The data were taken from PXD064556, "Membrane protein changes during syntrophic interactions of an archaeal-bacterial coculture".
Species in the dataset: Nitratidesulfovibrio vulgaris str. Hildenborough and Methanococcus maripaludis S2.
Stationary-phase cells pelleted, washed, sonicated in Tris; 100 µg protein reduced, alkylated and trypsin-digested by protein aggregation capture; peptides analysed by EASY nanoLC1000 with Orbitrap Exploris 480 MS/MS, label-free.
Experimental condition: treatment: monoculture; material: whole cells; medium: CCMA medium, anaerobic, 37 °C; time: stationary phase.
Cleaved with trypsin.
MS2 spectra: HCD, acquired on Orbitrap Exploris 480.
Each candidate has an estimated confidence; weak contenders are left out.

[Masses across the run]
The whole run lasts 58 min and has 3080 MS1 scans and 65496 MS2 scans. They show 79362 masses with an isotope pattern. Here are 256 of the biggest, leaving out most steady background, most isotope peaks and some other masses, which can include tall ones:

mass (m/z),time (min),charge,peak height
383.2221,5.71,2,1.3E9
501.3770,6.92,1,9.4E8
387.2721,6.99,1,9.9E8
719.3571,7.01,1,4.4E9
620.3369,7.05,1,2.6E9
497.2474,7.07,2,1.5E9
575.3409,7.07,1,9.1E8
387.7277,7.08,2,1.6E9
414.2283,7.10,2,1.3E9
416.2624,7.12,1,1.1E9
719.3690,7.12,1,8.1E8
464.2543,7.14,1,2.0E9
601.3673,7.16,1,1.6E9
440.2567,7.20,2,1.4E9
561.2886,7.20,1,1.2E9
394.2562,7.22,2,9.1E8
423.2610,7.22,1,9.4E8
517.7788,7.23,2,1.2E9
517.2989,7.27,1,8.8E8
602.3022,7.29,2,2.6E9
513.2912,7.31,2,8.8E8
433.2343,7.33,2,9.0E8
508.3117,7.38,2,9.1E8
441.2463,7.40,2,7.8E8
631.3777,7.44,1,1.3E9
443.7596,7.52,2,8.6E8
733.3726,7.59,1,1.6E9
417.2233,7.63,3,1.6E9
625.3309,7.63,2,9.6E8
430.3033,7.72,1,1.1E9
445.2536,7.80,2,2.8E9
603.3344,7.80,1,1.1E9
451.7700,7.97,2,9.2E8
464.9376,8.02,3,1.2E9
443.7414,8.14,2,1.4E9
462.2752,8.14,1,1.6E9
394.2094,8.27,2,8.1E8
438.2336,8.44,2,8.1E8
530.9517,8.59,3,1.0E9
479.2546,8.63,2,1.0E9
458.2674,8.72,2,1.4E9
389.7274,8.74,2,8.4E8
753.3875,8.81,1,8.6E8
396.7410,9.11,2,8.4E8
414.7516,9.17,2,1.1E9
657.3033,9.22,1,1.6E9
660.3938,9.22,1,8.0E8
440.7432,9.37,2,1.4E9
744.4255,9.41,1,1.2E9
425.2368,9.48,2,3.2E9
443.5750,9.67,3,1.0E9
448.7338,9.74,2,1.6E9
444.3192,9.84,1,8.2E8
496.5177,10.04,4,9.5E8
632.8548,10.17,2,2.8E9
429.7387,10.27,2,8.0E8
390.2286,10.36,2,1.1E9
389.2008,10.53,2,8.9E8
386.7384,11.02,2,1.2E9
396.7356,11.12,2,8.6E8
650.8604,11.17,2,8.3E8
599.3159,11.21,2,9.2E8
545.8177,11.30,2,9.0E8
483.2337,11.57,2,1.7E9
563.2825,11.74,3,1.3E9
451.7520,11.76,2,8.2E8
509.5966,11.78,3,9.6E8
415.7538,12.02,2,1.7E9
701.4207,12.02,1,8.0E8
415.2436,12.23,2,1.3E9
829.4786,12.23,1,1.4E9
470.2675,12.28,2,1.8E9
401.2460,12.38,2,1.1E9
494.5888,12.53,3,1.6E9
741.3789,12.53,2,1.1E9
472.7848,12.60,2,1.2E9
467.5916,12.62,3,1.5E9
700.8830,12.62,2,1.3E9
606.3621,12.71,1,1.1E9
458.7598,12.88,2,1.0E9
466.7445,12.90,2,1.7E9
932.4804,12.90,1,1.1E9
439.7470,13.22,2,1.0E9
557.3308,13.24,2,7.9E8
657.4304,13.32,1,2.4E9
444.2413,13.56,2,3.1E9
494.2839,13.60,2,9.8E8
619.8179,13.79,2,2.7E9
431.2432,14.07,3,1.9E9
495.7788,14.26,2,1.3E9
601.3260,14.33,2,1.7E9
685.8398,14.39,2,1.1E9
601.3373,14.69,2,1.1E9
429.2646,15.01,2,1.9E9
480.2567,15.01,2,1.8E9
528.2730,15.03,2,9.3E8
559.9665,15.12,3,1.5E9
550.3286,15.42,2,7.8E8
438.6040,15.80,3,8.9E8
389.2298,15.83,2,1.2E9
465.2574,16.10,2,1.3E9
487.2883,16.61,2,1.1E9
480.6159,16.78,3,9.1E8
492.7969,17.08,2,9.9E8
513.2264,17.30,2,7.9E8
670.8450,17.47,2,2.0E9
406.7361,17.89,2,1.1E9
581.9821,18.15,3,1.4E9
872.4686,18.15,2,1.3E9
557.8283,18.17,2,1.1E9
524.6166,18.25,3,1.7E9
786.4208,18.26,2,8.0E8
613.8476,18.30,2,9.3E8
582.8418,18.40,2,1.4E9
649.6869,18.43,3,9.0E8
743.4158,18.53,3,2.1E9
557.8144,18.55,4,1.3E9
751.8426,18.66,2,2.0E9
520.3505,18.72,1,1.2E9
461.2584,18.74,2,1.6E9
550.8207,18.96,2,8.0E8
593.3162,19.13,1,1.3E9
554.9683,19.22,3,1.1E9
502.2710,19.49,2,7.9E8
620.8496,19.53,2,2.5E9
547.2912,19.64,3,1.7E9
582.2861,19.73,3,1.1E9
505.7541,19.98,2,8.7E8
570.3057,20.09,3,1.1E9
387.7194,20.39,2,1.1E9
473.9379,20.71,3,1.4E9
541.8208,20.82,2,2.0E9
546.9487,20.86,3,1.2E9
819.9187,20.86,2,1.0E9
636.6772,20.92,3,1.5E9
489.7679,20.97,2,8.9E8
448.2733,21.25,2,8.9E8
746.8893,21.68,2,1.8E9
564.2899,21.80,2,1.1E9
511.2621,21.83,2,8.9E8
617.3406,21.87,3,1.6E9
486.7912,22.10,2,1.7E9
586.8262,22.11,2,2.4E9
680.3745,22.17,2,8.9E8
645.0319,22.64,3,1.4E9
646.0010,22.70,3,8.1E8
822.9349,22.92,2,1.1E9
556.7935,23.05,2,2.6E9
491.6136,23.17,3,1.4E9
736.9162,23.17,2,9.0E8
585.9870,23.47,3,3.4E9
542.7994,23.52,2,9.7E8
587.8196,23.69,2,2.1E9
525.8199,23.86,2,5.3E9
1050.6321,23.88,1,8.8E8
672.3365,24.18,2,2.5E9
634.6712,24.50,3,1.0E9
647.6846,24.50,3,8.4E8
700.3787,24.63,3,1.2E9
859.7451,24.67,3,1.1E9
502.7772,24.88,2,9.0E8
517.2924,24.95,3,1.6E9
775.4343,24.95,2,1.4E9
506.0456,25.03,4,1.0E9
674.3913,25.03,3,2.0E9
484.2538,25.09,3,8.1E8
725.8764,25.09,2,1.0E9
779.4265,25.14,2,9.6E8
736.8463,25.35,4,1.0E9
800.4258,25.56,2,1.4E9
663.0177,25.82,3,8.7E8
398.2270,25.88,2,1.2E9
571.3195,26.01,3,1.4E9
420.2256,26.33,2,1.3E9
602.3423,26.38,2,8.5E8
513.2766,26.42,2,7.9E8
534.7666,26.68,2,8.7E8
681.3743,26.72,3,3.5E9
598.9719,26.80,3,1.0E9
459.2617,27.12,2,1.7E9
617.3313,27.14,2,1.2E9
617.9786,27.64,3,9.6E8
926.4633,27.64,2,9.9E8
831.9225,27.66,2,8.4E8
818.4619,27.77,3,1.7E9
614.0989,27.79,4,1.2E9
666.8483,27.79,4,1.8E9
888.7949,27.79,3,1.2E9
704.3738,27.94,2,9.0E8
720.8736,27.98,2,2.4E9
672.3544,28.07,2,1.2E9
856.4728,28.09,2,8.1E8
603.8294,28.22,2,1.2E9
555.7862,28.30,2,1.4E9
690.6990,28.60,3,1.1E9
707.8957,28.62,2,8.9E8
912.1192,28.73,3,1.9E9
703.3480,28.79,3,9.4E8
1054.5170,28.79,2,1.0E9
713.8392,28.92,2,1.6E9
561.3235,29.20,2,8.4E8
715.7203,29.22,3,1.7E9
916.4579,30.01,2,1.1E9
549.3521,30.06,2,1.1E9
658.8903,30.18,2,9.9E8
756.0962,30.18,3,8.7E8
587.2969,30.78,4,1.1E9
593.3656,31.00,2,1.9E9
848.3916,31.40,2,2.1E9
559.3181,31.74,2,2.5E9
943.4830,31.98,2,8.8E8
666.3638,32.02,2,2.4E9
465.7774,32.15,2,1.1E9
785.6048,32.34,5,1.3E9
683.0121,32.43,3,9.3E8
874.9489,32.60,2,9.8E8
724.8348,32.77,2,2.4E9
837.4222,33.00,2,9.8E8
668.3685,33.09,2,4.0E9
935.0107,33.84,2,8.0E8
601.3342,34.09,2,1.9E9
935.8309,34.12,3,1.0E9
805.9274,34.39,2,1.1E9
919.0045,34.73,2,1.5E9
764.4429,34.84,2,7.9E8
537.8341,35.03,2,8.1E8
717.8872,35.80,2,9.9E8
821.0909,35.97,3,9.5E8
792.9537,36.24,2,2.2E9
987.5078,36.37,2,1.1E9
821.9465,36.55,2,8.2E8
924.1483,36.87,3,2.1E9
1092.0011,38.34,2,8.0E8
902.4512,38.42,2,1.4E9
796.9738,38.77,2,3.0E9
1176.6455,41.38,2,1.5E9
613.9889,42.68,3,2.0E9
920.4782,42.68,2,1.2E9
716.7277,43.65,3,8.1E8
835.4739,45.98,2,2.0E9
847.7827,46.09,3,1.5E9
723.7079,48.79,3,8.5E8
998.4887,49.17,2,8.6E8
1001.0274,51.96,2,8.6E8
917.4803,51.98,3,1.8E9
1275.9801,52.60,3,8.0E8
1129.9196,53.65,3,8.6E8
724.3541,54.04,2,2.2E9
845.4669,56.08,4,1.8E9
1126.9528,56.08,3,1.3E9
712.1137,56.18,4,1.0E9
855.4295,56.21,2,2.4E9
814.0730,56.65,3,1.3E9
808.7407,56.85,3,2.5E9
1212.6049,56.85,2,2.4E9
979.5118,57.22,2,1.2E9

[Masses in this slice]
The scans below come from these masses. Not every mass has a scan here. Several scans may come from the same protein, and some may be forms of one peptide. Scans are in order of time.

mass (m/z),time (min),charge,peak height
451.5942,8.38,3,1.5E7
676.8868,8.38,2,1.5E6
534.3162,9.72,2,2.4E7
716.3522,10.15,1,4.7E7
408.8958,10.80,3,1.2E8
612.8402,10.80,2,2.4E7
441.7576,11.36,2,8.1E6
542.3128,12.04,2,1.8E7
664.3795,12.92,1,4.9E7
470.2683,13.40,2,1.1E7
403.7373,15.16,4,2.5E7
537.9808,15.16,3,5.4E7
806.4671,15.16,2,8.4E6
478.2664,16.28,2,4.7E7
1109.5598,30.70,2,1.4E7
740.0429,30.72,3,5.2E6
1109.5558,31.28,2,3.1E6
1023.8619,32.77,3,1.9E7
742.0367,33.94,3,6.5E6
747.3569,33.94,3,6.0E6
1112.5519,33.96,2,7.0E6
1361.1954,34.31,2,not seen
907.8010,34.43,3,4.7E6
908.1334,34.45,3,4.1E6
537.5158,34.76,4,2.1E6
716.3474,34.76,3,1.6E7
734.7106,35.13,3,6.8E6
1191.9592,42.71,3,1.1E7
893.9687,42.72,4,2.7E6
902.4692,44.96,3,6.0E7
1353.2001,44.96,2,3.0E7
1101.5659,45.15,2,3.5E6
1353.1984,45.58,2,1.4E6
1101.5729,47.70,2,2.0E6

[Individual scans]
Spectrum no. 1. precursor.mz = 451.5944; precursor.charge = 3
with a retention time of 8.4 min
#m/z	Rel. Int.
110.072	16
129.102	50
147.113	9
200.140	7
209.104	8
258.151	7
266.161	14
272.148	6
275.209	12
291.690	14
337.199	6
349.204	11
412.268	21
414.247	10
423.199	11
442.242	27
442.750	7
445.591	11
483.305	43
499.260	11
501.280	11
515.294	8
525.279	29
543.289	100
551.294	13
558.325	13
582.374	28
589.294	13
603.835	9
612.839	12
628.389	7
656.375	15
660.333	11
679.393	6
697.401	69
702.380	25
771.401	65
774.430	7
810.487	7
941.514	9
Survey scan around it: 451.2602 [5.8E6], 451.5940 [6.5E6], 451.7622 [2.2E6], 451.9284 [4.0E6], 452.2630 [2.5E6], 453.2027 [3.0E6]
Top hit: ERGVTIDVAHKK
Confidence in the match: firm, 99%
Peak labels: 110.07 (H immonium); 129.10 (y1-H2O); 147.11 (y1); 209.10 (int. AH); 266.16 (int. HK); 272.15 (b5++); 275.21 (y2); 291.69 (y5++); 337.20 (int. AHK); 349.20 (y6++); 412.27 (y3); 414.25 (a4); 423.20 (int. DVAH); 442.24 (b4); 445.59 (precursor-H2O+++); 483.31 (y4); 515.29 (a5); 525.28 (b5-H2O); 543.29 (b5); 582.37 (y5); 603.84 (b11++); 656.38 (b6); 679.39 (y6-H2O); 697.40 (y6); 771.40 (b7); 810.49 (y7); 941.51 (b9)

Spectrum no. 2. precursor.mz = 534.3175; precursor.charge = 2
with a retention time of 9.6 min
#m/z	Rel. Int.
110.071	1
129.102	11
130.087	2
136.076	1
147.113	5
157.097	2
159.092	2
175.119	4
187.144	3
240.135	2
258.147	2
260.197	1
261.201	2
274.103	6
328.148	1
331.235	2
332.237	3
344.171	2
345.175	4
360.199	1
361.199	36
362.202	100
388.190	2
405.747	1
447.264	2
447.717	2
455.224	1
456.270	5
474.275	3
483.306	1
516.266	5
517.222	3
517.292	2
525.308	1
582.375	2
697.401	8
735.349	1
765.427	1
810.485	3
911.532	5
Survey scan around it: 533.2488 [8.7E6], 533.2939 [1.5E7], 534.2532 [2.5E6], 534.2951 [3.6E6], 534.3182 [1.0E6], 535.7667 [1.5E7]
Against scan 1, the neutral mass is about 285.14 Da lighter. The peaks in common include that scan's y1, y4, y5, y6 and y7. Shifted by that mass: scan 1's b4 to 157.10 (b2 here), b5 to 258.15 (b3 here).
Top hit: GVTIDVAHKK
Confidence in the match: firm, 99%
Peak labels: 110.07 (H immonium); 129.10 (a2); 130.09 (y1-NH3); 147.11 (y1); 157.10 (b2); 240.14 (b3-H2O); 258.15 (b3); 405.75 (y7++); 447.26 (y8-H2O++); 456.27 (y8++); 483.31 (y4); 525.31 (precursor-H2O++); 582.38 (y5); 697.40 (y6); 810.49 (y7); 911.53 (y8)

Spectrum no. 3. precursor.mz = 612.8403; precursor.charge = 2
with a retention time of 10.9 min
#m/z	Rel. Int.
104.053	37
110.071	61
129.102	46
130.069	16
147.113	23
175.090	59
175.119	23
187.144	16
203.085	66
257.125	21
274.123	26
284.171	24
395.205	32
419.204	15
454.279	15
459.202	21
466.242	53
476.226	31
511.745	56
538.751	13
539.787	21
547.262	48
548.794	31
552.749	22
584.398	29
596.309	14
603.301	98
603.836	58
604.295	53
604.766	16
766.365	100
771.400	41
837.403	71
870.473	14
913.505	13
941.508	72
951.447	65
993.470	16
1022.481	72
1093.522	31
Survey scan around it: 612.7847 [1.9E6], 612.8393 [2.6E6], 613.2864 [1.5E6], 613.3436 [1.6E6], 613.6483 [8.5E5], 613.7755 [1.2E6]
Compared with scan 1, the neutral mass is about 128.10 Da lighter. Recurring here: that scan's b7, b9 and y1. Shifted by that mass, divided by the ion's charge: that scan's b11++ to 539.79 (b10++ here), y3 to 284.17 (y2 here), y5 to 454.28 (y4 here).
Top hit: ERGVTIDVAHK
Confidence in the match: good, 90%
Peak labels: 110.07 (H immonium); 129.10 (y1-H2O); 147.11 (y1); 284.17 (y2); 454.28 (y4); 539.79 (b10++); 603.84 (precursor-H2O++); 771.40 (b7); 870.47 (b8); 941.51 (b9)

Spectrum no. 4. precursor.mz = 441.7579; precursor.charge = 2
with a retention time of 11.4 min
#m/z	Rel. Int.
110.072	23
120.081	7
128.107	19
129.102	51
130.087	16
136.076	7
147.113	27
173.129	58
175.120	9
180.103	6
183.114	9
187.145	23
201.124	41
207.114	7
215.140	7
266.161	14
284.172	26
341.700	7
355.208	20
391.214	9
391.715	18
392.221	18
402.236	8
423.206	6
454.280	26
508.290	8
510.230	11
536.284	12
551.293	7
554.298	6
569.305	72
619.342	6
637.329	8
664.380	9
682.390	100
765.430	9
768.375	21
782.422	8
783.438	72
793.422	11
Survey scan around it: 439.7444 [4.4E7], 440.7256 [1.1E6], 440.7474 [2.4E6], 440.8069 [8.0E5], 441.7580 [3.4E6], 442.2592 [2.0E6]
Compared with scan 3, this peptide measures about 342.16 Da lighter. Shared peaks include that scan's y1, y2 and y4.
Top hit: VTIDVAHK
Confidence in the match: firm, 99%
Peak labels: 110.07 (H immonium); 129.10 (y1-H2O); 130.09 (y1-NH3); 147.11 (y1); 173.13 (a2); 183.11 (b2-H2O); 187.15 (int. TI-CO); 201.12 (b2); 215.14 (int. TI); 266.16 (y2-H2O); 284.17 (y2); 341.70 (y6++); 355.21 (y3); 392.22 (y7++); 454.28 (y4); 551.29 (y5-H2O); 569.31 (y5); 664.38 (y6-H2O); 682.39 (y6); 765.43 (y7-H2O); 783.44 (y7)

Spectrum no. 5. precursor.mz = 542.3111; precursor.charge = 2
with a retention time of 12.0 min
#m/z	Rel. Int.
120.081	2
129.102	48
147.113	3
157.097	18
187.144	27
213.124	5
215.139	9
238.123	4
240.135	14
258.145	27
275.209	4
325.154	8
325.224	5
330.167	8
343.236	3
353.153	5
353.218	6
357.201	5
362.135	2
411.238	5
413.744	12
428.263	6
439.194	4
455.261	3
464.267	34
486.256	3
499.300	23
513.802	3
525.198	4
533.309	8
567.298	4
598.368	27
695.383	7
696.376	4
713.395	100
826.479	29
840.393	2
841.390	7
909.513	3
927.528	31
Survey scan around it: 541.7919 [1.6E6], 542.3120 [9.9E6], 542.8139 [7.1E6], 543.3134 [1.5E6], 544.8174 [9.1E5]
Relative to scan 2, this peptide measures about 15.99 Da heavier. Recurring here: scan 2's b2, b3 and y1. Shifted by that mass, divided by the ion's charge: scan 2's y4 to 499.30, y5 to 598.37, y6 to 713.40, y7 to 826.48, y7++ to 413.74.
Top hit: GVTIDVAH[Oxidation]KK
Confidence in the match: good, 90%
Peak labels: 129.10 (a2); 147.11 (y1); 157.10 (b2); 187.14 (int. TI-CO); 215.14 (int. TI); 240.14 (b3-H2O); 258.15 (b3); 275.21 (y2); 330.17 (int. TID); 353.22 (b4-H2O); 357.20 (y6++); 411.24 (y3-NH3); 413.74 (y7++); 428.26 (y3); 439.19 (int. DVAH[Oxidation]); 455.26 (y8-H2O++); 464.27 (y8++); 486.26 (b5); 499.30 (y4); 513.80 (y9++); 533.31 (precursor-H2O++); 598.37 (y5); 695.38 (y6-H2O); 713.40 (y6); 826.48 (y7); 909.51 (y8-H2O); 927.53 (y8)

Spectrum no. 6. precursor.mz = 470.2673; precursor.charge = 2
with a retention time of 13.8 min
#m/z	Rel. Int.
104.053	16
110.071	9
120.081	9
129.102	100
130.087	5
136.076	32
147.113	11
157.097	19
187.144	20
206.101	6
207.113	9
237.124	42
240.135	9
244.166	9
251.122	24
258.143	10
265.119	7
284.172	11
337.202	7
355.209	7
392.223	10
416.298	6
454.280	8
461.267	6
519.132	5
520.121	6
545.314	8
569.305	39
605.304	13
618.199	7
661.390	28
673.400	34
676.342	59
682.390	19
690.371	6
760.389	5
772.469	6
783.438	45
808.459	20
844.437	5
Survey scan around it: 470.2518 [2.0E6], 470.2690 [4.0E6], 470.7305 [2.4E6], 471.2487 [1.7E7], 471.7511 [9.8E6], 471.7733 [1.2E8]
Compared with scan 4, the neutral mass is about 57.02 Da heavier. Recurring here: that scan's y1, y2, y3, y4, y5, y6, y7 and y7++. Moved by the same mass: scan 4's b2 to 258.14 (b3 here).
Top hit: GVTIDVAHK
Confidence in the match: firm, 99%
Peak labels: 110.07 (H immonium); 129.10 (a2); 130.09 (y1-NH3); 147.11 (y1); 157.10 (b2); 240.14 (b3-H2O); 258.14 (b3); 284.17 (y2); 355.21 (y3); 392.22 (y7++); 454.28 (y4); 461.27 (precursor-H2O++); 569.31 (y5); 682.39 (y6); 783.44 (y7)

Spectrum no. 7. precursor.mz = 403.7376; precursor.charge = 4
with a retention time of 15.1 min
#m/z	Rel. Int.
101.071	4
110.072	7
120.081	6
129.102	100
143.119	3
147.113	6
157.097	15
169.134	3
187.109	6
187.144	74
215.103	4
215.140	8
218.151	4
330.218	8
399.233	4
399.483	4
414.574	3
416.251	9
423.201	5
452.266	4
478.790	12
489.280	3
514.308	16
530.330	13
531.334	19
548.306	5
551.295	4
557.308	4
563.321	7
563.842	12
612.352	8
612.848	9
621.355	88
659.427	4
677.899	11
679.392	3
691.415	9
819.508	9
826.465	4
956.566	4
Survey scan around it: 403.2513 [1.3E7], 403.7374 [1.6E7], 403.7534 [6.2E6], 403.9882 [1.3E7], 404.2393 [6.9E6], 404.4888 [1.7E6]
Compared with scan 2, the neutral mass is about 544.30 Da heavier. Shared peaks include scan 2's b2 and y1. Moved by the same mass, divided by the ion's charge: scan 2's y7++ to 677.90 (y12++ here).
Top hit: GVTIDVAHKKFPTAK
Confidence in the match: firm, 99%
Peak labels: 110.07 (H immonium); 120.08 (F immonium); 129.10 (a2); 147.11 (y1); 157.10 (b2); 187.11 (int. DV-CO); 187.14 (int. TI-CO); 215.10 (int. DV); 215.14 (int. TI); 218.15 (y2); 399.23 (precursor-H2O++++); 399.48 (precursor-NH3++++); 414.57 (y11+++); 416.25 (y4); 423.20 (int. DVAH); 452.27 (y12+++); 478.79 (y8++); 489.28 (b14+++); 514.31 (y9++); 563.32 (y5); 563.84 (y10++); 612.35 (y11-H2O++); 612.85 (y11-NH3++); 621.36 (y11++); 677.90 (y12++); 691.42 (y6); 819.51 (y7); 956.57 (y8)

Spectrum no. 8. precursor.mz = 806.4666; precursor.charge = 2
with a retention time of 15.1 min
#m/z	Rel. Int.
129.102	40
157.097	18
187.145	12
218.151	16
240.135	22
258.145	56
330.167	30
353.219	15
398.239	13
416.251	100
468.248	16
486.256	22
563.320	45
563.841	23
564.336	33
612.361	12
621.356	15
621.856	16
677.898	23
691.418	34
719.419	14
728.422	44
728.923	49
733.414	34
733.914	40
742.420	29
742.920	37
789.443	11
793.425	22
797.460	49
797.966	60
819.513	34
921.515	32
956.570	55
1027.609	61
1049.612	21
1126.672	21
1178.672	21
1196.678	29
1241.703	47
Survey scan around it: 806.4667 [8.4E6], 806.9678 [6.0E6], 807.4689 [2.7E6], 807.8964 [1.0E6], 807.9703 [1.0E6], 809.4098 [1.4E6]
Same neutral mass as scan 7, at another charge and at about the same time. Recurring here: that scan's y4, y5, y6, y7, y8, y10++, y11++ and y12++.
Top hit: GVTIDVAHKKFPTAK
Confidence in the match: firm, 99%
Peak labels: 129.10 (a2); 157.10 (b2); 218.15 (y2); 240.14 (b3-H2O); 258.15 (b3); 330.17 (int. TID); 353.22 (b4-H2O); 398.24 (y4-H2O); 416.25 (y4); 468.25 (b5-H2O); 486.26 (b5); 563.32 (y5); 563.84 (y10++); 621.36 (y11++); 621.86 (y11++ 13C); 677.90 (y12++); 691.42 (y6); 719.42 (y13-H2O++); 728.42 (y13++); 728.92 (y13++ 13C); 733.41 (b14++); 733.91 (b14++ 13C); 793.43 (b8); 797.46 (precursor-H2O++); 797.97 (precursor-H2O++ 13C); 819.51 (y7); 921.52 (b9); 956.57 (y8); 1027.61 (y9); 1049.61 (b10); 1126.67 (y10); 1178.67 (b11-H2O); 1196.68 (b11); 1241.70 (y11)

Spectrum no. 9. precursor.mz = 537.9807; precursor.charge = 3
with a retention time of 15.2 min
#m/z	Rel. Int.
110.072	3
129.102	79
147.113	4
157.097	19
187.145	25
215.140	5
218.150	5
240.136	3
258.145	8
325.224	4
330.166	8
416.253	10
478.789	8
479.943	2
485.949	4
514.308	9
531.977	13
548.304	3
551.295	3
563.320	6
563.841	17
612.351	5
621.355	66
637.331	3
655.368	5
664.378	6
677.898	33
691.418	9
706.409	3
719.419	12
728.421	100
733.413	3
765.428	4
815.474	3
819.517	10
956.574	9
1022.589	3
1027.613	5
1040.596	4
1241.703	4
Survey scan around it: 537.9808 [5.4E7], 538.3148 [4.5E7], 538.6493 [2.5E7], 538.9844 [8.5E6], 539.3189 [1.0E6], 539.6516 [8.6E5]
Same neutral mass as scan 7, in a different charge state and at about the same time. The peaks in common include scan 7's y6, y7, y8, y8++, y9++, y10++, y11++ and y12++.
Top hit: GVTIDVAHKKFPTAK
Confidence in the match: firm, 99%
Peak labels: 110.07 (H immonium); 129.10 (a2); 147.11 (y1); 157.10 (b2); 187.15 (int. TI-CO); 215.14 (int. TI); 218.15 (y2); 240.14 (b3-H2O); 258.15 (b3); 330.17 (int. TID); 416.25 (y4); 478.79 (y8++); 485.95 (y13+++); 514.31 (y9++); 531.98 (precursor-H2O+++); 563.32 (y5); 563.84 (y10++); 612.35 (y11-H2O++); 621.36 (y11++); 677.90 (y12++); 691.42 (y6); 719.42 (y13-H2O++); 728.42 (y13++); 733.41 (b14++); 819.52 (y7); 956.57 (y8); 1027.61 (y9); 1241.70 (y11)

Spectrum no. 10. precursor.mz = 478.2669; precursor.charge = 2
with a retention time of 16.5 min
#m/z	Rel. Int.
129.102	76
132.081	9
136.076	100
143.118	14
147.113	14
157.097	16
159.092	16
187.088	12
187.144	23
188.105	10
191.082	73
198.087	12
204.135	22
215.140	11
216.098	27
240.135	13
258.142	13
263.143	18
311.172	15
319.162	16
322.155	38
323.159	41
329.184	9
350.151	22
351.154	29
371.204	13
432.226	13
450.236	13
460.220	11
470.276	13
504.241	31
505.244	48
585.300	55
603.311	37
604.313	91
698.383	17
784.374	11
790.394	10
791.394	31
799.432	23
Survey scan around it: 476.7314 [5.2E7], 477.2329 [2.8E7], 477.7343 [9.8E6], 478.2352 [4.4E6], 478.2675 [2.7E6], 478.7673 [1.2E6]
Against scan 6, this peptide measures about 16.00 Da heavier. Recurring here: that scan's b2, b3 and y1. Moved by the same mass: that scan's y3 to 371.20, y4 to 470.28, y5 to 585.30, y6 to 698.38, y7 to 799.43.
Top hit: GVTIDVAH[Oxidation]K
Confidence in the match: fair, 75%
Peak labels: 129.10 (a2); 147.11 (y1); 157.10 (b2); 240.14 (b3-H2O); 258.14 (b3); 371.20 (y3); 470.28 (y4); 585.30 (y5); 698.38 (y6); 799.43 (y7)

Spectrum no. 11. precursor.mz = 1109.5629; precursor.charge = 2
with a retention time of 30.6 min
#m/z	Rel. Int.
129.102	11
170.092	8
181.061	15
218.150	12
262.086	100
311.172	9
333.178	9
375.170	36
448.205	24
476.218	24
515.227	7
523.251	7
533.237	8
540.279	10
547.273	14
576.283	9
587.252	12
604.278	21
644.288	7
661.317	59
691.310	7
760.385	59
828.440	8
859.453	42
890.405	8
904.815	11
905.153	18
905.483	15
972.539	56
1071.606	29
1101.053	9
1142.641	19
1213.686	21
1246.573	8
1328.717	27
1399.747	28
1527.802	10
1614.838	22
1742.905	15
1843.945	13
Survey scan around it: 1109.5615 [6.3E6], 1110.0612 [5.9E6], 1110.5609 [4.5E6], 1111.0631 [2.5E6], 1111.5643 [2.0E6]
Top hit: NM[Oxidation]ITGASQADAAVLVVNVDDAK
Confidence in the match: firm, 99%
Peak labels: 129.10 (y1-H2O); 218.15 (y2); 262.09 (b2); 311.17 (b3-CH4SO); 333.18 (y3); 375.17 (b3); 448.21 (y4); 476.22 (b4); 515.23 (b5-H2O); 533.24 (b5); 540.28 (b6-CH4SO); 547.27 (y5); 576.28 (a6); 587.25 (b6-NH3); 604.28 (b6); 644.29 (y6-NH3); 661.32 (y6); 691.31 (b7); 760.39 (y7); 859.45 (y8); 890.41 (b9); 972.54 (y9); 1071.61 (y10); 1101.05 (precursor-NH3++); 1142.64 (y11); 1213.69 (y12); 1246.57 (b13); 1328.72 (y13); 1399.75 (y14); 1527.80 (y15); 1614.84 (y16); 1742.91 (y18); 1843.95 (y19)

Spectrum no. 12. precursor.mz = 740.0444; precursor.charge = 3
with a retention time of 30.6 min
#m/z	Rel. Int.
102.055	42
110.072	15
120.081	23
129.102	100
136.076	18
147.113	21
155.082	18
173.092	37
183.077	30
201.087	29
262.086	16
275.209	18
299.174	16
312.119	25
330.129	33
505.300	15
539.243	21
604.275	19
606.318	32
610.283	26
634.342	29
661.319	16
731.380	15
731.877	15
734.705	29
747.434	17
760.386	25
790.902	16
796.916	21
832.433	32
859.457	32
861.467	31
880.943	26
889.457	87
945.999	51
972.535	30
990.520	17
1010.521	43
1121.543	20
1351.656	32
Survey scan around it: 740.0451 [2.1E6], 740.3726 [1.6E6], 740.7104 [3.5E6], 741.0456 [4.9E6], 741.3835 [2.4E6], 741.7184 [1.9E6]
The same neutral mass as scan 11, in a different charge state and at about the same time. Shared peaks include that scan's b2, b6, y6, y7, y8 and y9.
Top hit: NM[Oxidation]ITGASQADAAVLVVNVDDAK
Confidence in the match: good, 90%
Peak labels: 129.10 (y1-H2O); 147.11 (y1); 262.09 (b2); 604.28 (b6); 661.32 (y6); 760.39 (y7); 859.46 (y8); 972.54 (y9)

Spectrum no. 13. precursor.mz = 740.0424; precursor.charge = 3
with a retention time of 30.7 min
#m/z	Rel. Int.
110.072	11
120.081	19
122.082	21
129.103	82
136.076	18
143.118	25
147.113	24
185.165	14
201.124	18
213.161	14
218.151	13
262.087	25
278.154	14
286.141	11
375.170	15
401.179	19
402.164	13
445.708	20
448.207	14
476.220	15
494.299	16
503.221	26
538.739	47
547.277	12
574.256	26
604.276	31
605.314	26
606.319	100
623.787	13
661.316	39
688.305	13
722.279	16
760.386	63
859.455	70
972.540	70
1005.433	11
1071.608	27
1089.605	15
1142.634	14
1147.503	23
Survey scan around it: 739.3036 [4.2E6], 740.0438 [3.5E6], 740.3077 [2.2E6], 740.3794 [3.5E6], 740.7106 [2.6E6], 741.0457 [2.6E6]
Same neutral mass as scan 11, at another charge and at about the same time. Recurring here: scan 11's y4, y5, y6, y7, y8, y9, y10 and y11.
Top hit: NM[Oxidation]ITGASQADAAVLVVNVDDAK
Confidence in the match: firm, 99%
Peak labels: 129.10 (y1-H2O); 147.11 (y1); 185.17 (int. VL-CO); 201.12 (y2-NH3); 213.16 (int. VL); 218.15 (y2); 262.09 (b2); 375.17 (b3); 402.16 (int. SQAD); 448.21 (y4); 476.22 (b4); 547.28 (y5); 604.28 (b6); 661.32 (y6); 760.39 (y7); 859.46 (y8); 972.54 (y9); 1005.43 (b10); 1071.61 (y10); 1142.63 (y11); 1147.50 (b12)

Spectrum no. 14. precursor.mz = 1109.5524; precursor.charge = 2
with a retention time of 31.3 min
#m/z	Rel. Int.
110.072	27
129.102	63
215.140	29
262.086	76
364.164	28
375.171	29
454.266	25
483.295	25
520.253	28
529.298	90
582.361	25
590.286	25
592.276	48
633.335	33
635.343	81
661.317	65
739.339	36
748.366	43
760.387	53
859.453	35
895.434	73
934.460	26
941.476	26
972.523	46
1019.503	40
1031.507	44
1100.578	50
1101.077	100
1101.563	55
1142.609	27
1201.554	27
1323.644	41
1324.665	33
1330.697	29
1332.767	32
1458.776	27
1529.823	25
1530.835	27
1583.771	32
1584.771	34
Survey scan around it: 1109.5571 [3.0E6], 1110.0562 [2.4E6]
Same neutral mass as scan 13, in a different charge state. Shared peaks include scan 13's b2, b3, y6, y7 and y8.
Top hit: NM[Oxidation]ITGASQADAAVLVVNVDDAK
Confidence in the match: good, 90%
Peak labels: 129.10 (y1-H2O); 262.09 (b2); 375.17 (b3); 661.32 (y6); 760.39 (y7); 859.45 (y8)

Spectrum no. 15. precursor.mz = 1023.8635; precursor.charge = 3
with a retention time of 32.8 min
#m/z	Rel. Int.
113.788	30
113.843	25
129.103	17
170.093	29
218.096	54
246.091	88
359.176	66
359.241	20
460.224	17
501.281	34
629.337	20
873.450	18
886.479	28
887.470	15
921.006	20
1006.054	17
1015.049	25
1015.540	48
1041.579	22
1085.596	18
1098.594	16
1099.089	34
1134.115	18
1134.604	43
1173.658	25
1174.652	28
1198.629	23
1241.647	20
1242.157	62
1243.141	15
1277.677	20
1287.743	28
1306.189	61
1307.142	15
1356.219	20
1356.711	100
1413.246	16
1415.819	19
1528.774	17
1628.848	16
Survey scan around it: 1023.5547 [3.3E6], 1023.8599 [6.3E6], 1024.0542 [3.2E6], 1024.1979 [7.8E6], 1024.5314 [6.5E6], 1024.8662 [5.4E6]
Top hit: NMITGASQADAAVLVVNVDDAKSGIQPQTR
Confidence in the match: good, 90%
Peak labels: 218.10 (a2); 246.09 (b2); 359.18 (b3); 460.22 (b4); 501.28 (y4); 629.34 (y5); 886.48 (y8); 1085.60 (y10); 1098.59 (y21++); 1099.09 (y21++ 13C); 1134.12 (y22++); 1241.65 (y24++); 1356.22 (y27++); 1528.77 (y14)

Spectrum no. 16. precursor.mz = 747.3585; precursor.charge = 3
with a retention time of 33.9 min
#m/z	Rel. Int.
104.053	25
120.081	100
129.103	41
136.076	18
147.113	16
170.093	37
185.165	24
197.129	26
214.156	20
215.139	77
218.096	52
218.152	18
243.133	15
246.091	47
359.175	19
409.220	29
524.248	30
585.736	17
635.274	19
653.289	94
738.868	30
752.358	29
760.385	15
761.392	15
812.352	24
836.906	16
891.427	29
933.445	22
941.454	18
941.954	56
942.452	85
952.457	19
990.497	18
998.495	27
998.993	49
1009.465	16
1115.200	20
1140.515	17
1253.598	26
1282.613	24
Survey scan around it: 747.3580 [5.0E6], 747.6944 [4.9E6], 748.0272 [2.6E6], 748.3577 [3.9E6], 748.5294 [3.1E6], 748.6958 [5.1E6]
Top hit: NMITGASQADAAVLVVNVDDAK plus a calcium ion in place of two protons (+37.947 Da), site not determined
Confidence in the match: tentative, 40%
Peak labels: 104.05 (M immonium); 129.10 (y1-H2O); 147.11 (y1); 218.10 (a2); 218.15 (y2); 246.09 (b2); 359.18 (b3); 760.39 (y7); 941.45 (y19++)

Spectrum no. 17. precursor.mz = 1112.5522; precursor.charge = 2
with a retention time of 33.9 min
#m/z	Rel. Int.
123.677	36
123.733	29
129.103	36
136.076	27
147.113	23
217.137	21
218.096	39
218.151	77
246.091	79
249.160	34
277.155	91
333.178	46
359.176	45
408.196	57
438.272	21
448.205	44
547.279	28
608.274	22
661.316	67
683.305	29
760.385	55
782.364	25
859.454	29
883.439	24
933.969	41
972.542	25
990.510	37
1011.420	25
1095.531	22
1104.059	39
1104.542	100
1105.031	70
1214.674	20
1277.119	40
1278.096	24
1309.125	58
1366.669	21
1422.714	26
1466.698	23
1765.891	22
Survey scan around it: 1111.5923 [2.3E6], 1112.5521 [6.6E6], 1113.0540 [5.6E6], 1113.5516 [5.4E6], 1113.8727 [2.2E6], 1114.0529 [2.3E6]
Compared with scan 12, the neutral mass is about 5.98 Da heavier. Recurring here: scan 12's y1, y6, y7, y8 and y9.
Top hit: NMITGASQADAAVLVVNVDDAK and a sodium ion in place of a proton (+21.982 Da), position not fixed by the fragments
Confidence in the match: good, 90%
Peak labels: 129.10 (y1-H2O); 147.11 (y1); 218.10 (a2); 218.15 (y2); 246.09 (b2); 333.18 (y3); 359.18 (b3); 448.21 (y4); 547.28 (y5); 661.32 (y6); 760.39 (y7); 859.45 (y8); 972.54 (y9); 1011.42 (b10)

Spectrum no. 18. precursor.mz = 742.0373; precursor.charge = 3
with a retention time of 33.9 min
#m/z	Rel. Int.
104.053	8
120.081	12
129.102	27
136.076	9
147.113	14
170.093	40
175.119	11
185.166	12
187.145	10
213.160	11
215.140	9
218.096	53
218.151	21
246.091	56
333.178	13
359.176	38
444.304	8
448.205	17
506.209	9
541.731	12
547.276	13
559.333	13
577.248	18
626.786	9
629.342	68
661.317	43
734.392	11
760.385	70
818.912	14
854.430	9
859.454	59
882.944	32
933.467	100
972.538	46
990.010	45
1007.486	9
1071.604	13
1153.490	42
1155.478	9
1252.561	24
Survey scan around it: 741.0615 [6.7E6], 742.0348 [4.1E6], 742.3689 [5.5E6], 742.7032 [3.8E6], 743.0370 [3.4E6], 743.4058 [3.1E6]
Same neutral mass as scan 17, in a different charge state and at about the same time. Recurring here: that scan's y2, y3, y4, y5, y6, y7, y8 and y9.
Top hit: NMITGASQADAAVLVVNVDDAK with a sodium ion in place of a proton (+21.982 Da) (unlocalised)
Confidence in the match: good, 90%
Peak labels: 104.05 (M immonium); 129.10 (y1-H2O); 147.11 (y1); 185.17 (int. VL-CO); 187.15 (int. IT-CO); 213.16 (int. VL); 215.14 (int. IT); 218.10 (a2); 218.15 (y2); 246.09 (b2); 333.18 (y3); 359.18 (b3); 448.21 (y4); 547.28 (y5); 661.32 (y6); 760.39 (y7); 818.91 (y16++); 854.43 (y17++); 859.45 (y8); 882.94 (y18++); 933.47 (y19++); 972.54 (y9); 990.01 (y20++); 1071.60 (y10); 1153.49 (b12); 1252.56 (b13)

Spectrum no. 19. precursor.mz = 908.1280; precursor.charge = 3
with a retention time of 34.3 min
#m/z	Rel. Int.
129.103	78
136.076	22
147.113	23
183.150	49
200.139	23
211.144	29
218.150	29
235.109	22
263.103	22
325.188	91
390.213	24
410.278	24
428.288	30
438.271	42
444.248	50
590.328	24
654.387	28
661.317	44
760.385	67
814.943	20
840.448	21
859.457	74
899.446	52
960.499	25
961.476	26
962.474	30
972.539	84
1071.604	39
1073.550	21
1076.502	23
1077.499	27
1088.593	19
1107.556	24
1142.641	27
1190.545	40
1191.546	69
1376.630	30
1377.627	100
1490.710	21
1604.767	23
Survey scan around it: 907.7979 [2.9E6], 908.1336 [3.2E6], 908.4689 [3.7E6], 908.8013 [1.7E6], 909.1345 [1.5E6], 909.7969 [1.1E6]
Compared with scan 12, the neutral mass is about 504.25 Da heavier. Shared peaks include scan 12's y1, y6, y7, y8 and y9.
Top hit: DFIKNM[Oxidation]ITGASQ[Deamidated]ADAAVLVVNVDDAK
Confidence in the match: tentative, 60%
Not ruled out: DFIKNM[Oxidation]ITGASQADAAVLVVNVDDAK picked at isotope +1 (speculative, 20%); DFIKN[Deamidated]M[Oxidation]ITGASQADAAVLVVNVDDAK (speculative, 5%)
A deamidated peptide is hard to tell from a heavier isotope of the unmodified one.
Peak labels (best match): 129.10 (y1-H2O); 147.11 (y1); 200.14 (y2-H2O); 218.15 (y2); 235.11 (a2); 263.10 (b2); 661.32 (y6); 760.39 (y7); 859.46 (y8); 961.48 (b8-H2O); 962.47 (b8-NH3); 972.54 (y9); 1071.60 (y10); 1107.56 (b10); 1142.64 (y11); 1377.63 (b13-NH3)

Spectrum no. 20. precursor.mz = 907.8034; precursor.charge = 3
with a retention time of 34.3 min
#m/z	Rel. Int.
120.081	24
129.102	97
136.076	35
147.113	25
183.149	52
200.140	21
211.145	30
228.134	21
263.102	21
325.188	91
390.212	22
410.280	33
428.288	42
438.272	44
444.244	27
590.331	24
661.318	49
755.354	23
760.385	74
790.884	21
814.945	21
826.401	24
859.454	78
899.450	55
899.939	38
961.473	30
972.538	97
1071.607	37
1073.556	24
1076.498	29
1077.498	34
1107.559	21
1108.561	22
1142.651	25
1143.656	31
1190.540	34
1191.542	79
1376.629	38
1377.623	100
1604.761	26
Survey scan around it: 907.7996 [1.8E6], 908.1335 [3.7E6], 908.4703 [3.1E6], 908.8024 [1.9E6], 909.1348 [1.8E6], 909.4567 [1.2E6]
Compared with scan 12, this peptide measures about 503.28 Da heavier. Shared peaks include scan 12's y1, y6, y7, y8 and y9. Shifted by that mass: scan 12's b6 to 1107.56 (b10 here).
Top hit: DFIKNM[Oxidation]ITGASQADAAVLVVNVDDAK
Confidence in the match: good, 90%
Peak labels: 120.08 (F immonium); 129.10 (y1-H2O); 147.11 (y1); 200.14 (y2-H2O); 263.10 (b2); 661.32 (y6); 760.39 (y7); 859.45 (y8); 972.54 (y9); 1071.61 (y10); 1107.56 (b10); 1108.56 (b10 13C); 1142.65 (y11); 1143.66 (y11 13C)

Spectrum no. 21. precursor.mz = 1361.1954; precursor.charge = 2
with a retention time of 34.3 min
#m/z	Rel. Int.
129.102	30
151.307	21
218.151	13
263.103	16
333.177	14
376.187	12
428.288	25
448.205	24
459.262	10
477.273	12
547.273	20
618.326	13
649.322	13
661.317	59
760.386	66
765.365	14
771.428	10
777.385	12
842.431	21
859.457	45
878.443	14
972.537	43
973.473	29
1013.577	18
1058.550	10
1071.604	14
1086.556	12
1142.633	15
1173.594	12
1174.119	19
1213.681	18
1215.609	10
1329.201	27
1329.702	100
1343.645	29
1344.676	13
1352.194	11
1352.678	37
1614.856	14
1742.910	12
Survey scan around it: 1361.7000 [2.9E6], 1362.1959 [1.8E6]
The same neutral mass as scan 20, in a different charge state and at about the same time. Shared peaks include that scan's b2, y6, y7, y8, y9, y10 and y11.
Top hit: DFIKNM[Oxidation]ITGASQADAAVLVVNVDDAK
Confidence in the match: firm, 99%
Peak labels: 129.10 (y1-H2O); 218.15 (y2); 263.10 (b2); 333.18 (y3); 376.19 (b3); 448.21 (y4); 547.27 (y5); 618.33 (b5); 661.32 (y6); 760.39 (y7); 765.37 (b6); 842.43 (y8-NH3); 859.46 (y8); 878.44 (b7); 972.54 (y9); 1071.60 (y10); 1142.63 (y11); 1173.59 (y23++); 1213.68 (y12); 1329.20 (precursor-CH4SO++); 1352.19 (precursor-H2O++); 1352.68 (precursor-NH3++); 1614.86 (y16); 1742.91 (y18)

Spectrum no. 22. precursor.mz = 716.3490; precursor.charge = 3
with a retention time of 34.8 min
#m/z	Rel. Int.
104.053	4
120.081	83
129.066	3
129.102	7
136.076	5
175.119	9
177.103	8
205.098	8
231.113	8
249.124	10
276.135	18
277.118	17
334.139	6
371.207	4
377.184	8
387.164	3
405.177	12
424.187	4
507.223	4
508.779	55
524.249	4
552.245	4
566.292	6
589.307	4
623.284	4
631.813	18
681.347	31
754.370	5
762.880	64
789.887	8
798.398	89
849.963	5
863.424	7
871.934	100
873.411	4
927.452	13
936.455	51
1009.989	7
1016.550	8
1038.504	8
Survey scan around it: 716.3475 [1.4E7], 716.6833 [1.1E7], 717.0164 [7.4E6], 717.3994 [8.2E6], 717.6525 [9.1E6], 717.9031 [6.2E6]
Top hit: AGFEFAYVMDGLKEERER
Confidence in the match: firm, 99%
Peak labels: 104.05 (M immonium); 120.08 (F immonium); 129.07 (b2); 136.08 (Y immonium); 175.12 (y1); 177.10 (int. GF-CO); 205.10 (int. GF); 249.12 (int. FE-CO); 276.14 (b3); 277.12 (int. FE); 334.14 (int. GFE); 377.18 (a4); 387.16 (b4-H2O); 405.18 (b4); 424.19 (int. FEF); 508.78 (y8++); 524.25 (a5); 552.25 (b5); 566.29 (y9++); 589.31 (y4); 623.28 (b6); 631.81 (y10++); 681.35 (y11++); 754.37 (y12-NH3++); 762.88 (y12++); 789.89 (y13-NH3++); 798.40 (y13++); 863.42 (y14-NH3++); 871.93 (y14++); 927.45 (y15-H2O++); 936.46 (y15++); 1009.99 (y16++); 1016.55 (y8); 1038.50 (y17++)

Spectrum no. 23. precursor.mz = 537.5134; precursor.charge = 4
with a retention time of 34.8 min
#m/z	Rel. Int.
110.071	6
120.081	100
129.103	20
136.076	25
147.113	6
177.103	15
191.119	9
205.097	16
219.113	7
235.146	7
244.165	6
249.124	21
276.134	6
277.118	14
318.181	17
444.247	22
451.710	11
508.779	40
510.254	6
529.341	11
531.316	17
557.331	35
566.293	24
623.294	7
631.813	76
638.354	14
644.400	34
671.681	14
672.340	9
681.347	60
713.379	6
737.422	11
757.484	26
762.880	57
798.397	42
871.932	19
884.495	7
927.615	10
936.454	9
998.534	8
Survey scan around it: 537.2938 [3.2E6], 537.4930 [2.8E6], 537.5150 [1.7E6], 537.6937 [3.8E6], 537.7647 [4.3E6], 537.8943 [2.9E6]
Same neutral mass as scan 22, at another charge and at about the same time. The peaks in common include that scan's y8++, y9++, y10++, y11++, y12++, y13++, y14++ and y15++.
Top hit: AGFEFAYVMDGLKEERER
Confidence in the match: good, 90%
Peak labels: 120.08 (F immonium); 136.08 (Y immonium); 177.10 (int. GF-CO); 191.12 (int. FA-CO); 205.10 (int. GF); 219.11 (int. FA); 249.12 (int. FE-CO); 276.13 (b3); 277.12 (int. FE); 508.78 (y8++); 566.29 (y9++); 631.81 (y10++); 672.34 (y11-H2O++); 681.35 (y11++); 762.88 (y12++); 798.40 (y13++); 871.93 (y14++); 936.45 (y15++); 998.53 (y8-H2O)
Probable co-eluting peptide: KISDILNADHHVIDINFVKEFSK (5+), giving 147.11 (y1); 444.25 (b4); 510.25 (y4); 557.33 (b5); 638.35 (y5); 737.42 (y6); 884.50 (y7)

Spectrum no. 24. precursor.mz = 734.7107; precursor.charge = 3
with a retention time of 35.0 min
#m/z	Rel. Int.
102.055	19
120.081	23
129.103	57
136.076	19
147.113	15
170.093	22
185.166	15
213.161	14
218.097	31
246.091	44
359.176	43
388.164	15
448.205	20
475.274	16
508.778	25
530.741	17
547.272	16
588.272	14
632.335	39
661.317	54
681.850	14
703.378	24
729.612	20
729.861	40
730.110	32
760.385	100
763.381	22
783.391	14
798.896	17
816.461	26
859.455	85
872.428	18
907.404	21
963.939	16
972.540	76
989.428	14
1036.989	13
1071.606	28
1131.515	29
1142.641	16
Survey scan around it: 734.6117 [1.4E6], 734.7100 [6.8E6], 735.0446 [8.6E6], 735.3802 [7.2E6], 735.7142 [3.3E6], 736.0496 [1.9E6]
Relative to scan 14, the neutral mass is about 15.98 Da lighter. Recurring here: that scan's y6, y7 and y8.
Top hit: NMITGASQADAAVLVVNVDDAK
Confidence in the match: firm, 99%
Peak labels: 129.10 (y1-H2O); 147.11 (y1); 185.17 (int. VL-CO); 213.16 (int. VL); 218.10 (a2); 246.09 (b2); 359.18 (b3); 448.21 (y4); 547.27 (y5); 661.32 (y6); 760.39 (y7); 859.46 (y8); 972.54 (y9); 989.43 (b10); 1071.61 (y10); 1131.52 (b12); 1142.64 (y11)

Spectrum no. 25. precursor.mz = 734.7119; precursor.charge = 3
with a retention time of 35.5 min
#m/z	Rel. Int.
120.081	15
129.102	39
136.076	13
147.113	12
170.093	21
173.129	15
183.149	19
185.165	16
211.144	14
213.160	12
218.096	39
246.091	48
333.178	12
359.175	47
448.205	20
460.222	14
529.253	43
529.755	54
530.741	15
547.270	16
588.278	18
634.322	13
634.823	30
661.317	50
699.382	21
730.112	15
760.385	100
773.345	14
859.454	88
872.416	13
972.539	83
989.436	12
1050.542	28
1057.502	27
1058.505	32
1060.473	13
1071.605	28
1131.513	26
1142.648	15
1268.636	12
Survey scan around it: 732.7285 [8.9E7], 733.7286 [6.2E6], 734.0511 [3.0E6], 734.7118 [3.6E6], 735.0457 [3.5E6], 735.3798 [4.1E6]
The same precursor as scan 24. Shared peaks include scan 24's y4, y5, y6, y7, y8, y9, y10 and y11.
Top hit: NMITGASQADAAVLVVNVDDAK
Confidence in the match: firm, 99%
Peak labels: 129.10 (y1-H2O); 147.11 (y1); 185.17 (int. VL-CO); 213.16 (int. VL); 218.10 (a2); 246.09 (b2); 333.18 (y3); 359.18 (b3); 448.21 (y4); 460.22 (b4); 547.27 (y5); 588.28 (b6); 661.32 (y6); 760.39 (y7); 859.45 (y8); 972.54 (y9); 989.44 (b10); 1060.47 (b11); 1071.61 (y10); 1131.51 (b12); 1142.65 (y11)

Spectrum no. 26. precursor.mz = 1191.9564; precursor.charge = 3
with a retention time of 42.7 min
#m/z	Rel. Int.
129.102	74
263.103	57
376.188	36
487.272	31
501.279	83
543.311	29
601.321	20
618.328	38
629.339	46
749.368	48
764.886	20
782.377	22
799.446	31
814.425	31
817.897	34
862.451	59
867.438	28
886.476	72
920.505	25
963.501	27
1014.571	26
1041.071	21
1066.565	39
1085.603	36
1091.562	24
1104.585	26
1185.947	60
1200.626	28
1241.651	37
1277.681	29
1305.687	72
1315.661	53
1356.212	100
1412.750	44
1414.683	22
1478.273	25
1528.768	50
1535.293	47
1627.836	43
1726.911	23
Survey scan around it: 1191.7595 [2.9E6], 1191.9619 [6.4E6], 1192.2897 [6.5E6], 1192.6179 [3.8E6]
Top hit: DFIKNMITGASQADAAVLVVNVDDAKSGIQPQTR picked at isotope +1
Confidence in the match: firm, 99%
Peak labels: 263.10 (b2); 376.19 (b3); 487.27 (int. IKNM); 501.28 (y4); 543.31 (y10++); 618.33 (b5); 629.34 (y5); 749.37 (b6); 764.89 (y14++); 782.38 (b15++); 799.45 (y7); 814.43 (y15++); 817.90 (b16++); 862.45 (b7); 867.44 (b17++); 886.48 (y8); 920.51 (y17++); 963.50 (b8); 1014.57 (y9); 1041.07 (y20++); 1066.57 (y31+++); 1085.60 (y10); 1091.56 (b10); 1185.95 (precursor-NH3+++); 1200.63 (y11); 1241.65 (y24++); 1305.69 (y26++); 1315.66 (y12); 1356.21 (y27++); 1412.75 (y28++); 1478.27 (y29++); 1528.77 (y14); 1535.29 (y30++); 1627.84 (y15); 1726.91 (y16)

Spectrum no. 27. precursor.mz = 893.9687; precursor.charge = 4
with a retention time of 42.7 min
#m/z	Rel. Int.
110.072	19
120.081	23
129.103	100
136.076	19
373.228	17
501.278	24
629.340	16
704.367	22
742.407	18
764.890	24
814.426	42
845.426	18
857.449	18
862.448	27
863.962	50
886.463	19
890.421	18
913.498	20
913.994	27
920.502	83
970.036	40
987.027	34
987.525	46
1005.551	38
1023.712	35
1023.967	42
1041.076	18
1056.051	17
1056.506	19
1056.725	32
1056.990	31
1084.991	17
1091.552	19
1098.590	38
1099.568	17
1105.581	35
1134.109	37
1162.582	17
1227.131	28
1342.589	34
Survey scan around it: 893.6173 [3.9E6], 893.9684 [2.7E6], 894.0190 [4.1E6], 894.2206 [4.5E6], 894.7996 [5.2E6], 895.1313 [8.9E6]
Compared with scan 15, the neutral mass is about 503.28 Da heavier. The peaks in common include scan 15's y4, y5, y8, y21++ and y22++. Shifted by that mass: that scan's b3 to 862.45 (b7 here).
Top hit: DFIKNMITGASQADAAVLVVNVDDAKSGIQPQTR
Confidence in the match: good, 90%
Peak labels: 120.08 (F immonium); 501.28 (y4); 629.34 (y5); 742.41 (y6); 764.89 (y14++); 814.43 (y15++); 845.43 (b7-NH3); 862.45 (b7); 863.96 (y16++); 886.46 (y8); 920.50 (y17++); 970.04 (y18++); 1005.55 (y19++); 1041.08 (y20++); 1091.55 (b10); 1098.59 (y21++); 1134.11 (y22++)

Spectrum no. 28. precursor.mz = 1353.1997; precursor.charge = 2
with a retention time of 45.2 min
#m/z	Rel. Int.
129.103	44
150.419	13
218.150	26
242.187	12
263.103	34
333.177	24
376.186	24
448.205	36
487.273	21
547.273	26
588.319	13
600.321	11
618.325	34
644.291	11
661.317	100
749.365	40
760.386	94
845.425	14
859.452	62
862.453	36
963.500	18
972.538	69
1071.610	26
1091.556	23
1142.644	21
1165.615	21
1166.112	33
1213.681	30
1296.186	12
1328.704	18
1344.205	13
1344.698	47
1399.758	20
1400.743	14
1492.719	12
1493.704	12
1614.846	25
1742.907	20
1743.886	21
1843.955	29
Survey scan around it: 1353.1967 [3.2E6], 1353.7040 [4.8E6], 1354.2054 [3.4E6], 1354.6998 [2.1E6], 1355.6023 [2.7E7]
Against scan 21, this peptide measures about 15.99 Da lighter. The peaks in common include scan 21's y7, y8, y9, y10, y11, y12, y16 and y18. Shifted by that mass, divided by the ion's charge: scan 21's b6 to 749.37, b7 to 862.45, y23++ to 1165.62.
Top hit: DFIKNMITGASQADAAVLVVNVDDAK
Confidence in the match: firm, 99%
Peak labels: 129.10 (y1-H2O); 218.15 (y2); 242.19 (int. IK); 263.10 (b2); 333.18 (y3); 376.19 (b3); 448.21 (y4); 487.27 (int. IKNM); 547.27 (y5); 600.32 (b5-H2O); 618.33 (b5); 644.29 (y6-NH3); 661.32 (y6); 749.37 (b6); 760.39 (y7); 845.43 (b7-NH3); 859.45 (y8); 862.45 (b7); 963.50 (b8); 972.54 (y9); 1071.61 (y10); 1091.56 (b10); 1142.64 (y11); 1165.62 (y23++); 1166.11 (y23++ 13C); 1213.68 (y12); 1328.70 (y13); 1344.21 (precursor-H2O++); 1344.70 (precursor-NH3++); 1399.76 (y14); 1492.72 (b14); 1614.85 (y16); 1742.91 (y18); 1843.96 (y19)

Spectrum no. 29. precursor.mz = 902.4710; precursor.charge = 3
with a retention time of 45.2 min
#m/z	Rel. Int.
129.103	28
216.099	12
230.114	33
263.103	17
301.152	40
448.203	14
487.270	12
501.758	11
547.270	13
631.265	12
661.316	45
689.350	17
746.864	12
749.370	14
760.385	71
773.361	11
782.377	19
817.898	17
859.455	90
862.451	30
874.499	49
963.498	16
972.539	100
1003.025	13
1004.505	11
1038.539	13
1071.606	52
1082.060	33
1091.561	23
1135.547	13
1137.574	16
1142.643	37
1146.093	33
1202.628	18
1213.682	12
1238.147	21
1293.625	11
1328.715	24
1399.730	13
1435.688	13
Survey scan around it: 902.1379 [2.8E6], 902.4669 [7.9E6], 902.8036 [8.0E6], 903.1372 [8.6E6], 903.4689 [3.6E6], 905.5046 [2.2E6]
Same neutral mass as scan 28, in a different charge state and at about the same time. Recurring here: scan 28's y6, y7, y8, y9, y10, y11, y12 and y13.
Top hit: DFIKNMITGASQADAAVLVVNVDDAK
Confidence in the match: firm, 99%
Peak labels: 129.10 (y1-H2O); 216.10 (int. SQ); 230.11 (int. TGA); 263.10 (b2); 301.15 (b5-NH3++); 448.20 (y4); 487.27 (int. IKNM); 501.76 (b9-H2O++); 547.27 (y5); 661.32 (y6); 689.35 (b13++); 746.86 (b14++); 749.37 (b6); 760.39 (y7); 782.38 (b15++); 817.90 (b16++); 859.46 (y8); 862.45 (b7); 963.50 (b8); 972.54 (y9); 1071.61 (y10); 1091.56 (b10); 1142.64 (y11); 1213.68 (y12); 1328.72 (y13)

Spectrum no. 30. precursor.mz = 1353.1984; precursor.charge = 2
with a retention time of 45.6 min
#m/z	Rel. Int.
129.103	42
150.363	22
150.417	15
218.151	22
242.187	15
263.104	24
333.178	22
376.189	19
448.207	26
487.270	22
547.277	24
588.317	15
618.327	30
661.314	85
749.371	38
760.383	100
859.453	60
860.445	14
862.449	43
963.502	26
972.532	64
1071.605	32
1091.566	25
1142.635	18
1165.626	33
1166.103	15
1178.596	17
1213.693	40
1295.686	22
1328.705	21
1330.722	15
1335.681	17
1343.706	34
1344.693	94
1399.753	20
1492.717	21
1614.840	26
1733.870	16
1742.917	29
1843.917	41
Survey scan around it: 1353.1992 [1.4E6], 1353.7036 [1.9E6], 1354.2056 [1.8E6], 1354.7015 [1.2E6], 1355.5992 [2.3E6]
The same precursor as scan 28 and at about the same time. Shared peaks include scan 28's y11, y12, y13, y14, y16, y18, y19 and y23++.
Top hit: DFIKNMITGASQADAAVLVVNVDDAK
Confidence in the match: firm, 99%
Peak labels: 129.10 (y1-H2O); 218.15 (y2); 242.19 (int. IK); 263.10 (b2); 333.18 (y3); 376.19 (b3); 448.21 (y4); 487.27 (int. IKNM); 547.28 (y5); 618.33 (b5); 661.31 (y6); 749.37 (b6); 760.38 (y7); 859.45 (y8); 862.45 (b7); 963.50 (b8); 972.53 (y9); 1071.61 (y10); 1091.57 (b10); 1142.64 (y11); 1165.63 (y23++); 1178.60 (b11); 1213.69 (y12); 1295.69 (y25++); 1328.71 (y13); 1344.69 (precursor-NH3++); 1399.75 (y14); 1492.72 (b14); 1614.84 (y16); 1733.87 (b17); 1742.92 (y18); 1843.92 (y19)

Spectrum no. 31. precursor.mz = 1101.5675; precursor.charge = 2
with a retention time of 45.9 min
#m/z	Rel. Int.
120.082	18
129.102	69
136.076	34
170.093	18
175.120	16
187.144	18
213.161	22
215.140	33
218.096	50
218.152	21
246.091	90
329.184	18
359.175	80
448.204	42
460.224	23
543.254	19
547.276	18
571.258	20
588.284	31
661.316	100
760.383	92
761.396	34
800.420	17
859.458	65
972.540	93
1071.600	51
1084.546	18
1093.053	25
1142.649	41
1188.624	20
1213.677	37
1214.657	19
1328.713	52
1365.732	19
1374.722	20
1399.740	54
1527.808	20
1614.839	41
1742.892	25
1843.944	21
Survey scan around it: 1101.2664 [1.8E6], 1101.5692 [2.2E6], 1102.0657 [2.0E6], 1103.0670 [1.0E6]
Same neutral mass as scan 25, at another charge, but 10 min later. Recurring here: scan 25's y4, y5, y6, y7, y8, y9, y10 and y11.
Top hit: NMITGASQADAAVLVVNVDDAK
Confidence in the match: firm, 99%
Peak labels: 129.10 (y1-H2O); 187.14 (int. IT-CO); 213.16 (int. VL); 215.14 (int. IT); 218.10 (a2); 218.15 (y2); 246.09 (b2); 359.18 (b3); 448.20 (y4); 460.22 (b4); 547.28 (y5); 571.26 (b6-NH3); 588.28 (b6); 661.32 (y6); 760.38 (y7); 859.46 (y8); 972.54 (y9); 1071.60 (y10); 1093.05 (precursor-NH3++); 1142.65 (y11); 1213.68 (y12); 1328.71 (y13); 1399.74 (y14); 1527.81 (y15); 1614.84 (y16); 1742.89 (y18); 1843.94 (y19)

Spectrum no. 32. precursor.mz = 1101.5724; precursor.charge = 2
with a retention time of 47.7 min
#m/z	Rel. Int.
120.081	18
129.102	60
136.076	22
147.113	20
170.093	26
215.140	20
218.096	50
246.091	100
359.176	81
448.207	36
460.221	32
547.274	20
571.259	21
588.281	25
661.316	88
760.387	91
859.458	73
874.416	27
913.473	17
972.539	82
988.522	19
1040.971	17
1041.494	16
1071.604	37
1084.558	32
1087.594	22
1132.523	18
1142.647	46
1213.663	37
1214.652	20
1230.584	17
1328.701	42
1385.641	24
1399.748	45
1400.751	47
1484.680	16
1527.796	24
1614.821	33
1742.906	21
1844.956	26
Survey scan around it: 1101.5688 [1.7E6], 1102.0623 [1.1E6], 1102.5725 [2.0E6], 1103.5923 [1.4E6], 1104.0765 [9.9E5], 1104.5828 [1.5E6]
The same precursor as scan 31, but 2 min later. The peaks in common include scan 31's y10, y11, y12, y13, y14, y15, y16 and y18.
Top hit: NMITGASQADAAVLVVNVDDAK
Confidence in the match: good, 90%
Peak labels: 129.10 (y1-H2O); 147.11 (y1); 215.14 (int. IT); 218.10 (a2); 246.09 (b2); 359.18 (b3); 448.21 (y4); 460.22 (b4); 547.27 (y5); 571.26 (b6-NH3); 588.28 (b6); 661.32 (y6); 760.39 (y7); 859.46 (y8); 874.42 (b9); 913.47 (y19-H2O++); 972.54 (y9); 1071.60 (y10); 1142.65 (y11); 1213.66 (y12); 1230.58 (b13); 1328.70 (y13); 1399.75 (y14); 1400.75 (y14 13C); 1527.80 (y15); 1614.82 (y16); 1742.91 (y18)

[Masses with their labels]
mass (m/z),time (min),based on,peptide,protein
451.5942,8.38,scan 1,ERGVTIDVAHKK,tuf
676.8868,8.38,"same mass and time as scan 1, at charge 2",ERGVTIDVAHKK,tuf
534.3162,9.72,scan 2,GVTIDVAHKK,tuf
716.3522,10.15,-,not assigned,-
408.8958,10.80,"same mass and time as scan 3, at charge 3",ERGVTIDVAHK,tuf
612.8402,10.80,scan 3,ERGVTIDVAHK,tuf
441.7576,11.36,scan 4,VTIDVAHK,tuf
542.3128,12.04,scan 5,GVTIDVAH[Oxidation]KK,tuf
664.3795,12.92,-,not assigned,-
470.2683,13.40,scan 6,GVTIDVAHK,tuf
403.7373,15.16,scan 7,GVTIDVAHKKFPTAK,tuf
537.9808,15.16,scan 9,GVTIDVAHKKFPTAK,tuf
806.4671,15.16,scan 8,GVTIDVAHKKFPTAK,tuf
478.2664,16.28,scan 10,GVTIDVAH[Oxidation]K (uncertain),"tuf, if the peptide is right"
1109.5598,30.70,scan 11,NM[Oxidation]ITGASQADAAVLVVNVDDAK,tuf
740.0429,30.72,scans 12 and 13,NM[Oxidation]ITGASQADAAVLVVNVDDAK,tuf
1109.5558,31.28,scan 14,NM[Oxidation]ITGASQADAAVLVVNVDDAK,tuf
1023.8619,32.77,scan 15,NMITGASQADAAVLVVNVDDAKSGIQPQTR,tuf
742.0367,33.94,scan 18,NMITGASQADAAVLVVNVDDAK with a sodium ion in place of a proton (+21.982 Da) (unlocalised),tuf
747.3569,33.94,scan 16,"NMITGASQADAAVLVVNVDDAK, carrying a calcium ion in place of two protons (+37.947 Da) at an undetermined site (only a guess)","tuf, if the peptide is right"
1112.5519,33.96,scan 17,"NMITGASQADAAVLVVNVDDAK plus a sodium ion in place of a proton (+21.982 Da), site not determined",tuf
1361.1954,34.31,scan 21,DFIKNM[Oxidation]ITGASQADAAVLVVNVDDAK,tuf
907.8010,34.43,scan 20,DFIKNM[Oxidation]ITGASQADAAVLVVNVDDAK,tuf
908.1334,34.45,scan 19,DFIKNM[Oxidation]ITGASQ[Deamidated]ADAAVLVVNVDDAK (uncertain),tuf
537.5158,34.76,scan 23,AGFEFAYVMDGLKEERER,tuf
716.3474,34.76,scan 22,AGFEFAYVMDGLKEERER,tuf
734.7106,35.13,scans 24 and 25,NMITGASQADAAVLVVNVDDAK,tuf
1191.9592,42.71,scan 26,DFIKNMITGASQADAAVLVVNVDDAKSGIQPQTR picked at isotope +1,tuf
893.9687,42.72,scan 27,DFIKNMITGASQADAAVLVVNVDDAKSGIQPQTR,tuf
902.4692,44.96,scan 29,DFIKNMITGASQADAAVLVVNVDDAK,tuf
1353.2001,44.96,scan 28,DFIKNMITGASQADAAVLVVNVDDAK,tuf
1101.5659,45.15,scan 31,NMITGASQADAAVLVVNVDDAK,tuf
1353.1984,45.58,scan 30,DFIKNMITGASQADAAVLVVNVDDAK,tuf
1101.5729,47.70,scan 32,NMITGASQADAAVLVVNVDDAK,tuf

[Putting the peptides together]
- Scans 1, 2, 3, 4, 5, 6, 7, 8, 9, 11, 12, 13, 14, 15, 17, 18, 19, 20, 21, 22, 23, 24, 25, 26, 27, 28, 29, 30, 31 and 32: 11 peptides of Elongation factor 1-alpha (tuf, Q6LXI1). These scans cover residues 52-84 and 97-130 of its 428 residues. Scans 10 and 16 may belong here too.